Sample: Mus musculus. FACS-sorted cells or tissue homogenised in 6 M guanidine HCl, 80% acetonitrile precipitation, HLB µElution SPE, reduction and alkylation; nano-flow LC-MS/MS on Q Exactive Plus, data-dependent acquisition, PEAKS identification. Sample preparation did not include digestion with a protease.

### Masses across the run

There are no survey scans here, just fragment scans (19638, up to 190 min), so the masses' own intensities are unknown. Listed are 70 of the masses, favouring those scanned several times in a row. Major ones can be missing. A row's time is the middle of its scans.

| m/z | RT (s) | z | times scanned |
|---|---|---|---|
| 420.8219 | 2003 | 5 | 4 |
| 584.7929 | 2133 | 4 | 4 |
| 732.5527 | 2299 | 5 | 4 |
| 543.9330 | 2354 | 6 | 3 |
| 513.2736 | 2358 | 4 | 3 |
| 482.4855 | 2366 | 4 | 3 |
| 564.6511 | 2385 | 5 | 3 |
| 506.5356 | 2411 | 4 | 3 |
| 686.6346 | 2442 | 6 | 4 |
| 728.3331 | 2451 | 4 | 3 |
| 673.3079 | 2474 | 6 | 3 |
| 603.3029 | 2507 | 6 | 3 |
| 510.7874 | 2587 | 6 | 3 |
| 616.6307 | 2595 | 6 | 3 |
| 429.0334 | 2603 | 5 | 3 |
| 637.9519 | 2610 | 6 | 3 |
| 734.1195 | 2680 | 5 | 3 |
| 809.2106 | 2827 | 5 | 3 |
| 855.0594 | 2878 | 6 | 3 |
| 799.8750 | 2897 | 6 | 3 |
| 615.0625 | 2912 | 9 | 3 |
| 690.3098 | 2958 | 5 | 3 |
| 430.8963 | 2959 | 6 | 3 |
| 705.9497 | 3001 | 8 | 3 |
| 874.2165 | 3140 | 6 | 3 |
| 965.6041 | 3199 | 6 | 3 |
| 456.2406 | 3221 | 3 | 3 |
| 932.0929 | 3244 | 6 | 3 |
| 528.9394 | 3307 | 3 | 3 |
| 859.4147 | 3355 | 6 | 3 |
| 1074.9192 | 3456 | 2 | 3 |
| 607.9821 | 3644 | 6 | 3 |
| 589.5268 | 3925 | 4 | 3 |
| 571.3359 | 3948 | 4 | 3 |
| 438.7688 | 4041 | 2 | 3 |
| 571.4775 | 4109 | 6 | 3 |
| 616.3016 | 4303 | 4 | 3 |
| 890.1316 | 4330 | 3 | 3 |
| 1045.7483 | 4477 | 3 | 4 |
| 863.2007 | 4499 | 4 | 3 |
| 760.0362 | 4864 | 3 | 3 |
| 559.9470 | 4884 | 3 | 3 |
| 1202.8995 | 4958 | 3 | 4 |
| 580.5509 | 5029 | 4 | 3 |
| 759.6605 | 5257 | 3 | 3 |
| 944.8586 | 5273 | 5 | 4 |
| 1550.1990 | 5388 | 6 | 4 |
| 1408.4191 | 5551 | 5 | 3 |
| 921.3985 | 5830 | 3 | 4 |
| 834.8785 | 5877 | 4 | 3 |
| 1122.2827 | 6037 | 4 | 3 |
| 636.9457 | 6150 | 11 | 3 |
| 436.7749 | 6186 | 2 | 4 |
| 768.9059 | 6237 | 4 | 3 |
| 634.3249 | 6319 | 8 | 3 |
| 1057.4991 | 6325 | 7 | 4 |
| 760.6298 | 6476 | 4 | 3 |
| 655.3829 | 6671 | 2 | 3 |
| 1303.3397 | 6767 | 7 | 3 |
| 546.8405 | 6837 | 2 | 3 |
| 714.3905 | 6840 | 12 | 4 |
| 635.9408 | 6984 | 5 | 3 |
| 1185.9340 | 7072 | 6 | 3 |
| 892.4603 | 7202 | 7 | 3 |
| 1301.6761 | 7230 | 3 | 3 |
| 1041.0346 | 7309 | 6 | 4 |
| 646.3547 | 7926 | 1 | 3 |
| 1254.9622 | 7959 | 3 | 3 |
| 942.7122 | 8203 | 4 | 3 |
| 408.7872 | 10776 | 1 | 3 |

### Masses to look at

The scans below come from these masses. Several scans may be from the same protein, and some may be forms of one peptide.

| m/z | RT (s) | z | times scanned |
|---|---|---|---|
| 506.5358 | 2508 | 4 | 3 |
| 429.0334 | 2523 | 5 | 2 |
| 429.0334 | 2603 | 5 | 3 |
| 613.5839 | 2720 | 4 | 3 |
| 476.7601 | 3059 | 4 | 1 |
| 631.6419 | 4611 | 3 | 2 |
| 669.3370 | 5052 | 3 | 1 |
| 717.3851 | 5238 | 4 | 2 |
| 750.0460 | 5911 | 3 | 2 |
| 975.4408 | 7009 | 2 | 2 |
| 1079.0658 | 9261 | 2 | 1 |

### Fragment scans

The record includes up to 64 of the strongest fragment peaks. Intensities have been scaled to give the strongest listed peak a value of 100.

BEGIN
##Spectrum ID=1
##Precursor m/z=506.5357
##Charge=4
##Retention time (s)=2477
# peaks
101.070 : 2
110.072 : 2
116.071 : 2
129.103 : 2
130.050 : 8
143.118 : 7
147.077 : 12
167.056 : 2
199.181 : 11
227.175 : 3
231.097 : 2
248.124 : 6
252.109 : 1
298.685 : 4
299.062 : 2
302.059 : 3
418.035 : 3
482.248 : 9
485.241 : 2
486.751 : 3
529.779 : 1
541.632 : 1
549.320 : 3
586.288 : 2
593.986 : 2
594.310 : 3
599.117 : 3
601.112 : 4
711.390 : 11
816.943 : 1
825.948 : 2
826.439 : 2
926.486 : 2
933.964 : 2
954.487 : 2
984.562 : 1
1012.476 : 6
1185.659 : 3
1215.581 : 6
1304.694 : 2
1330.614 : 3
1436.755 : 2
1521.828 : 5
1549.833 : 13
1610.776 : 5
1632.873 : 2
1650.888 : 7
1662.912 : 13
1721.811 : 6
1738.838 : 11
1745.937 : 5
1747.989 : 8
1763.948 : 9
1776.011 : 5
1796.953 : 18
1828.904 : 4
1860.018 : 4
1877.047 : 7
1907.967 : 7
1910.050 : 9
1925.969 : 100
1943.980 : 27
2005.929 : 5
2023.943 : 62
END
Identified fragments:
- y15, 1796.953
- b14, 1662.912
- y1, 147.077
- a2, 199.181
- y16, 1910.050
- a15, 1747.989
- y1-NH3, 130.050
- b16, 1877.047
- y2, 248.124
- b15, 1776.011
- b16-NH3, 1860.018
- b2, 227.175
- b10(2+), 549.320
- imm. Q, 101.070
- imm. H, 110.072
- y2-NH3, 231.097
- y7, 926.486
First choice: LLAQRGKKSDWKHNITQ
Confidence in the match: strong, 90%
Runners-up: none
From: Gastric inhibitory polypeptide (Gip, P48756)

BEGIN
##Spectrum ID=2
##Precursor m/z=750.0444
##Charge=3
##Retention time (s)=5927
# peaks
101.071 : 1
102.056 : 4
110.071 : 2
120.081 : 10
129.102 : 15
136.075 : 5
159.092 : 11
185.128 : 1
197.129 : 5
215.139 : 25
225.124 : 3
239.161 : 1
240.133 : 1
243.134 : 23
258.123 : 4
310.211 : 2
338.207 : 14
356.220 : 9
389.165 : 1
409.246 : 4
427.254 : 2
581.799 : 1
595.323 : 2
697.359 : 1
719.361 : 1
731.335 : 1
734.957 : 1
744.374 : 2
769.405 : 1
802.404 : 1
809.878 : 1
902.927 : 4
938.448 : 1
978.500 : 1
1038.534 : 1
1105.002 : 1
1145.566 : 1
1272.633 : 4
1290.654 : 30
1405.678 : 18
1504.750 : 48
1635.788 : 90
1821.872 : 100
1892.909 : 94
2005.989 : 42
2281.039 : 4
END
Identified fragments:
- y14, 1821.872
- y15, 1892.909
- y13, 1635.788
- y12, 1504.750
- y16, 2005.989
- y10, 1290.654
- a2, 215.139
- b2, 243.134
- y11, 1405.678
- b3-H2O, 338.207
- imm. W, 159.092
- b3, 356.220
- int AW, 258.123
- y14-NH3(2+), 902.927
- y10-H2O, 1272.633
- b4-H2O, 409.246
- a1, 102.056
- b2-H2O, 225.124
- b5-H2O, 595.323
- b6, 744.374
- b4, 427.254
- y9-NH3, 1145.566
- imm. Q, 101.071
- y9(2+), 581.799
- y6-NH3, 802.404
- int LA, 185.128
- int AWM, 389.165
- y13-NH3(2+), 809.878
- y15-NH3(2+), 938.448
First choice: ELLAWMVDQTELC(cam)RLRSQ
Confidence in the match: strong, 90%
Runners-up: none
From: Gastric inhibitory polypeptide (Gip, P48756)

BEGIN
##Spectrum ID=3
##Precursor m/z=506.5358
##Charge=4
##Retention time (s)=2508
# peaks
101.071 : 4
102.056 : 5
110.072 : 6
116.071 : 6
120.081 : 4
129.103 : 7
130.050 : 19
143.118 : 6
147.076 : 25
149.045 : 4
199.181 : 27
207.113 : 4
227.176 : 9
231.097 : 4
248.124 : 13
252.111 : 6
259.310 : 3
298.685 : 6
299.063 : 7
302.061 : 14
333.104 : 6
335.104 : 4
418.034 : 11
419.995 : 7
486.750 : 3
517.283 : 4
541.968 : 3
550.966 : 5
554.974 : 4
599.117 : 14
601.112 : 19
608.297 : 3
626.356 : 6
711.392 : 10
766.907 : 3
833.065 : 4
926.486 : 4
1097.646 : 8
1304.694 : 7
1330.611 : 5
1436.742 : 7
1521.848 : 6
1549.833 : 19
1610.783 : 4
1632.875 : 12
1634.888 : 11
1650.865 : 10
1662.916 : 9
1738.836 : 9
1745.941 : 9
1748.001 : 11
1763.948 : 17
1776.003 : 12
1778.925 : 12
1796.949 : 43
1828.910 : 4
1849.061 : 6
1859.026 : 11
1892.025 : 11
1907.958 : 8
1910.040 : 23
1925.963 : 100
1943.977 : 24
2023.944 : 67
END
Same precursor as scan 1. Recurring here: scan 1's b2, b14, b15, y1, y2, y7, y15 and y16.
Identified fragments:
- y15, 1796.949
- a2, 199.181
- y1, 147.076
- y16, 1910.040
- y1-NH3, 130.050
- y2, 248.124
- y15-H2O, 1778.925
- b15, 1776.003
- a15, 1748.001
- b16-H2O, 1859.026
- y16-H2O, 1892.025
- b2, 227.176
- b14, 1662.916
- b10, 1097.646
- b16(3+), 626.356
- imm. H, 110.072
- b14(3+), 554.974
- y7, 926.486
- imm. Q, 101.071
- y2-NH3, 231.097
First choice: LLAQRGKKSDWKHNITQ
Confidence in the match: strong, 85%
Runners-up: something unlisted, very weak, 15%
From: Gastric inhibitory polypeptide (Gip, P48756)

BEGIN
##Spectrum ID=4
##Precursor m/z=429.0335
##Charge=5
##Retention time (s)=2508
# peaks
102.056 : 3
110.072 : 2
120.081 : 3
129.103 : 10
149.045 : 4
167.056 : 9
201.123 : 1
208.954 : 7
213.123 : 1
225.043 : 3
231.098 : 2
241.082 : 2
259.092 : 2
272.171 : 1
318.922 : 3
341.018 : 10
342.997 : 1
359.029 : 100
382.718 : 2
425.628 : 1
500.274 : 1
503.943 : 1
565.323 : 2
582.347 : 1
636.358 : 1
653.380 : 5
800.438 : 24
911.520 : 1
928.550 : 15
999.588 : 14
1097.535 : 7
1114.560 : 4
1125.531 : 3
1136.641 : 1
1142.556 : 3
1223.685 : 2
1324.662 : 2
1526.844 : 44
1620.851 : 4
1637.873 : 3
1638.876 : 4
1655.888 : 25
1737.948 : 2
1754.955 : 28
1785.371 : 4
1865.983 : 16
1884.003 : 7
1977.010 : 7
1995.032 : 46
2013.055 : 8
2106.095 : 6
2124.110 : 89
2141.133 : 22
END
Identified fragments:
- y17-H2O, 1995.032
- y13, 1526.844
- y15, 1754.955
- y14, 1655.888
- precursor, 2141.133
- y16-H2O, 1865.983
- y8, 928.550
- y9, 999.588
- y17, 2013.055
- y16, 1884.003
- y6, 653.380
- y14-NH3, 1638.876
- a9, 1114.560
- y14-H2O, 1637.873
- imm. F, 120.081
- b9-NH3, 1125.531
- imm. E, 102.056
- b9, 1142.556
- y15-NH3, 1737.948
- b11-NH3, 1324.662
- y5-NH3, 565.323
- int EE-CO, 231.098
- int EE, 259.092
- int EE-H2O, 241.082
- imm. H, 110.072
- y11, 1223.685
- y6-NH3, 636.358
- y5, 582.347
- y8-NH3, 911.520
- y2, 272.171
- precursor-NH3(5+), 425.628
- y10, 1136.641
First choice: KEEVEFRSHAKFAGPRPR
Confidence in the match: very strong, 99%
Runners-up: none
From: Gastric inhibitory polypeptide (Gip, P48756)

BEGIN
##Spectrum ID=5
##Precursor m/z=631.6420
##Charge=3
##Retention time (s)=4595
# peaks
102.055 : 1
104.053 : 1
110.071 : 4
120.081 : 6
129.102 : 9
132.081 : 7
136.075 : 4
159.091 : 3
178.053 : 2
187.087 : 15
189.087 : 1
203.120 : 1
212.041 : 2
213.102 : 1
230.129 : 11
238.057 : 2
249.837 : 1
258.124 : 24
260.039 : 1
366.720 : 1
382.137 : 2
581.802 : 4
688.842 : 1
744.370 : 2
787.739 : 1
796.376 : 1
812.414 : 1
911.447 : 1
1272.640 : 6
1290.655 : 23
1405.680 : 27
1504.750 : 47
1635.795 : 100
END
Relative to scan 2, this peptide measures about 355.21 Da lighter. Recurring here: that scan's y9(2+), y10, y11, y12 and y13.
Identified fragments:
- y13, 1635.795
- y12, 1504.750
- y11, 1405.680
- b2, 258.124
- y10, 1290.655
- a2, 230.129
- y10-H2O, 1272.640
- y9(2+), 581.802
- imm. W, 159.091
- y12-NH3(2+), 744.370
- imm. M, 104.053
- y14(2+), 911.447
- imm. E, 102.055
First choice: AWMVDQTELC(cam)RLRSQ
Confidence in the match: strong, 90%
Runners-up: none
From: Gastric inhibitory polypeptide (Gip, P48756)

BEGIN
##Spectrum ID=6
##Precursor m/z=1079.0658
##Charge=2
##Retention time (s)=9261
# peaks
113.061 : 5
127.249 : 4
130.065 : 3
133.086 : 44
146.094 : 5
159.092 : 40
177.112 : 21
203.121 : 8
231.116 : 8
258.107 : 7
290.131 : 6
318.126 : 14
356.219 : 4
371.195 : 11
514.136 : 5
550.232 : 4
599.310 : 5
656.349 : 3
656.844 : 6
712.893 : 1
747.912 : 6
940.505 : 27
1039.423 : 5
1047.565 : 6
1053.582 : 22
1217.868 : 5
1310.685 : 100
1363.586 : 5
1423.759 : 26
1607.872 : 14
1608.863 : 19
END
Identified fragments:
- b11, 1310.685
- imm. W, 159.092
- b8, 940.505
- b12, 1423.759
- b9, 1053.582
- b14+i, 1608.863
- int WM, 318.126
- b14, 1607.872
- int IQE, 371.195
- int MV-CO, 203.121
- int MV, 231.116
- int QE, 258.107
- int WM-CO, 290.131
- b5, 599.310
- y4, 550.232
- int ELL, 356.219
First choice: DDVLRDLLIQELLAWMVD
Confidence in the match: strong, 90%
Runners-up: none
From: Gastric inhibitory polypeptide (Gip, P48756)

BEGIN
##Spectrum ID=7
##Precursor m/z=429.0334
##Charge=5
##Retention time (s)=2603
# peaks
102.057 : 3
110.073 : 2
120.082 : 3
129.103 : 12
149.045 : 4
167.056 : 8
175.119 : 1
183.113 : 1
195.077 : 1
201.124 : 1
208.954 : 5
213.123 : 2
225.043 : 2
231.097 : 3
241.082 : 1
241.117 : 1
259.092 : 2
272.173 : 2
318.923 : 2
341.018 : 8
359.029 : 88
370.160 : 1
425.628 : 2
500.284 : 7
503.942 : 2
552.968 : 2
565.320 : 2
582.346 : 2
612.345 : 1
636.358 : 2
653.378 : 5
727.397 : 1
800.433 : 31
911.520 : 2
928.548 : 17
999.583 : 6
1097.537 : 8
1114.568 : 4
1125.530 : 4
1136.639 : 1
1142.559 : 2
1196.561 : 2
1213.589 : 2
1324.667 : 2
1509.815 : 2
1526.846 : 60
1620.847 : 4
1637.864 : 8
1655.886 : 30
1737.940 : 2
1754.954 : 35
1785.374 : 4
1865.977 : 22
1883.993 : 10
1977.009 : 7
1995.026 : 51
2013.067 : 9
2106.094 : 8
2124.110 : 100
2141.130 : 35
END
Same precursor as scan 4, but 2 min later. The peaks in common include scan 4's y6, y8, y9, y10, y13, y14, y15 and y16.
Identified fragments:
- y13, 1526.846
- y17-H2O, 1995.026
- y15, 1754.954
- precursor, 2141.130
- y14, 1655.886
- y16-H2O, 1865.977
- y8, 928.548
- y16, 1883.993
- y14-H2O, 1637.864
- y9, 999.583
- y6, 653.378
- a9, 1114.568
- b9-NH3, 1125.530
- imm. F, 120.082
- imm. E, 102.057
- int EE-CO, 231.097
- y8-NH3, 911.520
- y5-NH3, 565.320
- b11-NH3, 1324.667
- b9, 1142.559
- y2, 272.173
- y15-NH3, 1737.940
- b10, 1213.589
- precursor-NH3(5+), 425.628
- y13-NH3, 1509.815
- imm. H, 110.073
- b10-NH3, 1196.561
- y6-NH3, 636.358
- int EE, 259.092
- y5, 582.346
- int EE-H2O, 241.082
- b3-NH3, 370.160
- y1, 175.119
- b2-NH3, 241.117
- y10, 1136.639
- y11(2+), 612.345
First choice: KEEVEFRSHAKFAGPRPR
Confidence in the match: very strong, 99%
Runners-up: none
From: Gastric inhibitory polypeptide (Gip, P48756)

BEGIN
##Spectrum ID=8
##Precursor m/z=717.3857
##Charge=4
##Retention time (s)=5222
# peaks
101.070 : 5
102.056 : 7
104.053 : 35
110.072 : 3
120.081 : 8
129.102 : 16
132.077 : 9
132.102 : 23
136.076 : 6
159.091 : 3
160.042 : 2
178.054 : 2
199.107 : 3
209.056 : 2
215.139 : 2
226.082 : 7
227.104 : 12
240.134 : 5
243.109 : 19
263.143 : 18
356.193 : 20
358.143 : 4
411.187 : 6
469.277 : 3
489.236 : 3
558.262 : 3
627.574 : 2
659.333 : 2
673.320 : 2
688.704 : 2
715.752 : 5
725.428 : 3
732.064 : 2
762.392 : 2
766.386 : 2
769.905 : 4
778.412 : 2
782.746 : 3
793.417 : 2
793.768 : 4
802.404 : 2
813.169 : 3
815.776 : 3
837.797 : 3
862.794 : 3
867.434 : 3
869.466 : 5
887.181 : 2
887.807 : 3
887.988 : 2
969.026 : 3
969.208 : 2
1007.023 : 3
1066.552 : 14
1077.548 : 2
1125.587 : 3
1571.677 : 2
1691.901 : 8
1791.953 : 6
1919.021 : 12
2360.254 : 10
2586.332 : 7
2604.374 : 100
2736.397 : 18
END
Identified fragments:
- b22, 2604.374
- imm. M, 104.053
- y1, 132.102
- b3, 356.193
- b2, 243.109
- y2, 263.143
- b9, 1066.552
- int EP, 227.104
- b16, 1919.021
- b20-H2O, 2360.254
- b14, 1691.901
- imm. F, 120.081
- b2-NH3, 226.082
- b22-H2O, 2586.332
- imm. E, 102.056
- int PSPE, 411.187
- imm. Q, 101.070
- int PEM, 358.143
- b4, 469.277
- int EP-CO, 199.107
- y5-H2O, 558.262
- y21(3+), 837.797
- y4, 489.236
- y17(2+), 1007.023
- b6, 725.428
- b20(3+), 793.417
- y6, 673.320
- y13(2+), 766.386
- b18(3+), 732.064
First choice: NQLLQKEPDLRLENVQKFPSPEMI
Confidence in the match: very strong, 99%
Runners-up: none
From: Secretogranin-2 (Scg2, Q03517)

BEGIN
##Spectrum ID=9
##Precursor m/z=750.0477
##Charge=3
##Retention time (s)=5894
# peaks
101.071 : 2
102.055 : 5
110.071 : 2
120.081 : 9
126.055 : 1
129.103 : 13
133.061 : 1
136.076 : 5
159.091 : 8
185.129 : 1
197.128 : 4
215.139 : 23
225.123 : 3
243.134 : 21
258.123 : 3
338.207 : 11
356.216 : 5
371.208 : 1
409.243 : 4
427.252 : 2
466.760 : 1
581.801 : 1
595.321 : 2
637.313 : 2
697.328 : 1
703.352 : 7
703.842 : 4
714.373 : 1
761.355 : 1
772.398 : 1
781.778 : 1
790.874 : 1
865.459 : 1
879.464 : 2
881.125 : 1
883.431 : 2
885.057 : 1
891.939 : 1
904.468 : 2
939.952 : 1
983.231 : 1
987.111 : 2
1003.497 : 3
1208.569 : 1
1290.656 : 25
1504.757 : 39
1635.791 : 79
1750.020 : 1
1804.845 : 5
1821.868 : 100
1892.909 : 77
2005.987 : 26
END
The same precursor as scan 2. Shared peaks include that scan's b4, y9(2+), y10, y12, y13, y14, y15 and y16.
Identified fragments:
- y14, 1821.868
- y13, 1635.791
- y15, 1892.909
- y12, 1504.757
- y16, 2005.987
- y10, 1290.656
- a2, 215.139
- b2, 243.134
- b3-H2O, 338.207
- imm. W, 159.091
- y11(2+), 703.352
- y14-NH3, 1804.845
- b3, 356.216
- a1, 102.055
- y11(2+)+i, 703.842
- b4-H2O, 409.243
- y16(2+), 1003.497
- int AW, 258.123
- b2-H2O, 225.123
- y10-NH3(2+), 637.313
- b5-H2O, 595.321
- b4, 427.252
- imm. Q, 101.071
- y9(2+), 581.801
- int LA, 185.129
- y7(2+), 466.760
- int LAW, 371.208
First choice: ELLAWMVDQTELC(cam)RLRSQ
Confidence in the match: very strong, 99%
Runners-up: none
From: Gastric inhibitory polypeptide (Gip, P48756)

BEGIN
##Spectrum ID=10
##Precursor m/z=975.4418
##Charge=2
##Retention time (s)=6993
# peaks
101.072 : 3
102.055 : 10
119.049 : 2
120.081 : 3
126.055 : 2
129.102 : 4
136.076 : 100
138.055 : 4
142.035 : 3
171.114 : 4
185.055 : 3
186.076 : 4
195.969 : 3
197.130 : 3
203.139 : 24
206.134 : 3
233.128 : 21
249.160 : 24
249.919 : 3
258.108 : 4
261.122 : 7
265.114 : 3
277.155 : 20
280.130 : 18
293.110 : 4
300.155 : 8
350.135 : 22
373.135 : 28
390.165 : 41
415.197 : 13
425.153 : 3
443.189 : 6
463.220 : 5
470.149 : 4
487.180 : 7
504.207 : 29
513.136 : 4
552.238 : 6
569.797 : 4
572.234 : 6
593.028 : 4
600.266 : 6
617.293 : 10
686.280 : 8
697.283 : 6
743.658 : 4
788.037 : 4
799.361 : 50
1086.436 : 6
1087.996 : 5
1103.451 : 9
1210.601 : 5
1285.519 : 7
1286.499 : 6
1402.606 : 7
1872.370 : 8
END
Identified fragments:
- imm. Y, 136.076
- b7, 799.361
- int PYE, 390.165
- int PYEN, 504.207
- int DQE, 373.135
- y2, 203.139
- int GEY, 350.135
- b3, 280.130
- a4, 415.197
- imm. E, 102.055
- int PYENL, 617.293
- b6, 686.280
- int ELG, 300.155
- int NDQE, 487.180
- b11, 1285.519
- b4, 443.189
- b5, 572.234
- int LGEY, 463.220
- imm. Q, 101.072
First choice: (pyro)-QAPYENLNDQELGEYLA
Confidence in the match: strong, 90%
Runners-up: none
From: Secretogranin-2 (Scg2, Q03517)

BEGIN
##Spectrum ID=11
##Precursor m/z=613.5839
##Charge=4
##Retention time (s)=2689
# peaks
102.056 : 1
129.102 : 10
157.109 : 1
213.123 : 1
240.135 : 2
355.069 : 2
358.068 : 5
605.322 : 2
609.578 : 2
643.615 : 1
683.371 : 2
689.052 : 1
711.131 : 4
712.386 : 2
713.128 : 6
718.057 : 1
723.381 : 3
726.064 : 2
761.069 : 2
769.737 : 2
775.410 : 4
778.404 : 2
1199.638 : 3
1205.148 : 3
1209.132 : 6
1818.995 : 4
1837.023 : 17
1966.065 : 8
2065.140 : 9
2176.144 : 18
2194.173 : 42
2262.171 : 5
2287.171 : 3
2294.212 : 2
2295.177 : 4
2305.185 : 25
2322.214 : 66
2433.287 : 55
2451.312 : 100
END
Compared with scan 4, the neutral mass is about 310.18 Da heavier. Shifted by that mass: scan 4's y13 to 1837.023 (y16 here), y14 to 1966.065 (y17 here), y15 to 2065.140 (y18 here), y16 to 2194.173 (y19 here).
Identified fragments:
- precursor, 2451.312
- y19, 2194.173
- y20-H2O, 2305.185
- y19-H2O, 2176.144
- y16, 1837.023
- y18, 2065.140
- y17, 1966.065
- y16-H2O, 1818.995
- b2-H2O, 240.135
- y18(3+), 689.052
- y1-H2O, 157.109
- imm. E, 102.056
First choice: KEEVEFRSHAKFAGPRPRGPR
Confidence in the match: weak, 60%
Runners-up: something unlisted, weak, 40%
From: Gastric inhibitory polypeptide (Gip, P48756), if the peptide is right

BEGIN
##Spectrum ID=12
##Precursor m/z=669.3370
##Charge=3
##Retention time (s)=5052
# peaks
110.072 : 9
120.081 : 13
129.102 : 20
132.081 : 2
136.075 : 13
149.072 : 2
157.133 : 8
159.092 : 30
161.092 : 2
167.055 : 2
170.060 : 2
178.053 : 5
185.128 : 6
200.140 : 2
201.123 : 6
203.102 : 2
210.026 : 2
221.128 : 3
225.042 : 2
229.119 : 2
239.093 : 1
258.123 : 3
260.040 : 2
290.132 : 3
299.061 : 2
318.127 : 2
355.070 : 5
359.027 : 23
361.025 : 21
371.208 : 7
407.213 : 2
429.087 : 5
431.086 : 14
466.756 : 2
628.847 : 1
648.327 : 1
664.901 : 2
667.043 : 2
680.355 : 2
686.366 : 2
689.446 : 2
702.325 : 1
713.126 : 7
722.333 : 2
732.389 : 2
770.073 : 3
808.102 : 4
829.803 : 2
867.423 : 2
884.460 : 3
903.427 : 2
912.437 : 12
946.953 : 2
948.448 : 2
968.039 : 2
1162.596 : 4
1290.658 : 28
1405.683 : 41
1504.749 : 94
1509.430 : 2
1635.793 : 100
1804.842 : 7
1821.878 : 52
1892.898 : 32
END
Against scan 5, the neutral mass is about 113.08 Da heavier. The peaks in common include that scan's y10, y11, y12 and y13. Moved by the same mass: that scan's b2 to 371.208 (b3 here).
Identified fragments:
- y13, 1635.793
- y12, 1504.749
- y14, 1821.878
- y11, 1405.683
- y15, 1892.898
- imm. W, 159.092
- y10, 1290.658
- a2, 157.133
- y14-NH3, 1804.842
- b3, 371.208
- b2, 185.128
- y9, 1162.596
- int WM-CO, 290.132
- int AW, 258.123
- int WM, 318.127
- y15(2+), 946.953
- y7(2+), 466.756
First choice: LAWMVDQTELC(cam)RLRSQ
Confidence in the match: very strong, 99%
Runners-up: none
From: Gastric inhibitory polypeptide (Gip, P48756)

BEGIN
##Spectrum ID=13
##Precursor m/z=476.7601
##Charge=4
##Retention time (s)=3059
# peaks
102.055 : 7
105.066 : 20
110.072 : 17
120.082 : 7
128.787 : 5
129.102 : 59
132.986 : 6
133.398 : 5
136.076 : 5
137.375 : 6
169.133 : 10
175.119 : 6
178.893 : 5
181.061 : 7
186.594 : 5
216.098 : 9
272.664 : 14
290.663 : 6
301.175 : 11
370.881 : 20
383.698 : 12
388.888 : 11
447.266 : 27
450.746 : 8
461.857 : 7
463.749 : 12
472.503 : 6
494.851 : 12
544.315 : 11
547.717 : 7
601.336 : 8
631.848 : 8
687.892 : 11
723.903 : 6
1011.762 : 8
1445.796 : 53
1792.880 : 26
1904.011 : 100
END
Identified fragments:
- precursor, 1904.011
- y13, 1445.796
- y4, 447.266
- y5(2+), 272.664
- y12(2+), 687.892
- y6(2+), 301.175
- y5, 544.315
- b2, 216.098
- y6, 601.336
- precursor-NH3(4+), 472.503
- y1, 175.119
- imm. Y, 136.076
First choice: SQDKALMRLPYGPGKSR
Confidence in the match: strong, 90%
Runners-up: none
From: Secretogranin-2 (Scg2, Q03517)

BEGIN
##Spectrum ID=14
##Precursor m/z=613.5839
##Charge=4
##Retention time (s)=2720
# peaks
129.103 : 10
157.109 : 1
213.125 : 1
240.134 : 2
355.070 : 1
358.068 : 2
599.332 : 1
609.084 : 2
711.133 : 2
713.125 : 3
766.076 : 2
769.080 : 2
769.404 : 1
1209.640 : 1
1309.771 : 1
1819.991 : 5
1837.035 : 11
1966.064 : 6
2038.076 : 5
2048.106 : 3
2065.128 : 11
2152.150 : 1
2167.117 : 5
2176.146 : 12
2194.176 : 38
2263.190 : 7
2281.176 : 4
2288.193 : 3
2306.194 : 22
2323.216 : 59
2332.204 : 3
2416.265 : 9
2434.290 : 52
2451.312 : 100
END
Compared with scan 4, the neutral mass is about 310.18 Da heavier. Shifted by that mass: that scan's y9 to 1309.771 (y12 here), y13 to 1837.035 (y16 here), y14 to 1966.064 (y17 here), y15 to 2065.128 (y18 here), y16 to 2194.176 (y19 here).
Identified fragments:
- precursor, 2451.312
- y20, 2323.216
- y19, 2194.176
- y20-NH3, 2306.194
- y19-H2O, 2176.146
- y16, 1837.035
- y18, 2065.128
- y17, 1966.064
- y16-NH3, 1819.991
- y18-NH3, 2048.106
- precursor-H2O(4+), 609.084
- b2-H2O, 240.134
- y1-H2O, 157.109
- y12, 1309.771
First choice: KEEVEFRSHAKFAGPRPRGPR
Confidence in the match: strong, 90%
Runners-up: none
From: Gastric inhibitory polypeptide (Gip, P48756)

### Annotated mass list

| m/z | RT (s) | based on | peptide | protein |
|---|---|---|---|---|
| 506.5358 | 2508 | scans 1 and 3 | LLAQRGKKSDWKHNITQ | Gip |
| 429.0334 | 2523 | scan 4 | KEEVEFRSHAKFAGPRPR | Gip |
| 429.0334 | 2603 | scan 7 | KEEVEFRSHAKFAGPRPR | Gip |
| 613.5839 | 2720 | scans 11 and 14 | KEEVEFRSHAKFAGPRPRGPR | Gip |
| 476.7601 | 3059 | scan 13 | SQDKALMRLPYGPGKSR | Scg2 |
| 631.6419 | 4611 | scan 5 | AWMVDQTELC(cam)RLRSQ | Gip |
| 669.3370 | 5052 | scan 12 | LAWMVDQTELC(cam)RLRSQ | Gip |
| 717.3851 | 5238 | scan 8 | NQLLQKEPDLRLENVQKFPSPEMI | Scg2 |
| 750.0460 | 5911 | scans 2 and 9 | ELLAWMVDQTELC(cam)RLRSQ | Gip |
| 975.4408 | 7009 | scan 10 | (pyro)-QAPYENLNDQELGEYLA | Scg2 |
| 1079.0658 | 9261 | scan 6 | DDVLRDLLIQELLAWMVD | Gip |

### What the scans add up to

- Scans 1, 2, 3, 4, 5, 6, 7, 9, 12 and 14: 7 peptides of Gastric inhibitory polypeptide (Gip, P48756). These scans cover residues 23-43, 69-85 and 117-144 of its 144 residues. Scan 11 may belong here too.
- Scans 8, 10 and 13: 3 peptides of Secretogranin-2 (Scg2, Q03517). These scans cover residues 33-56, 460-476 and 493-509 of its 617 residues.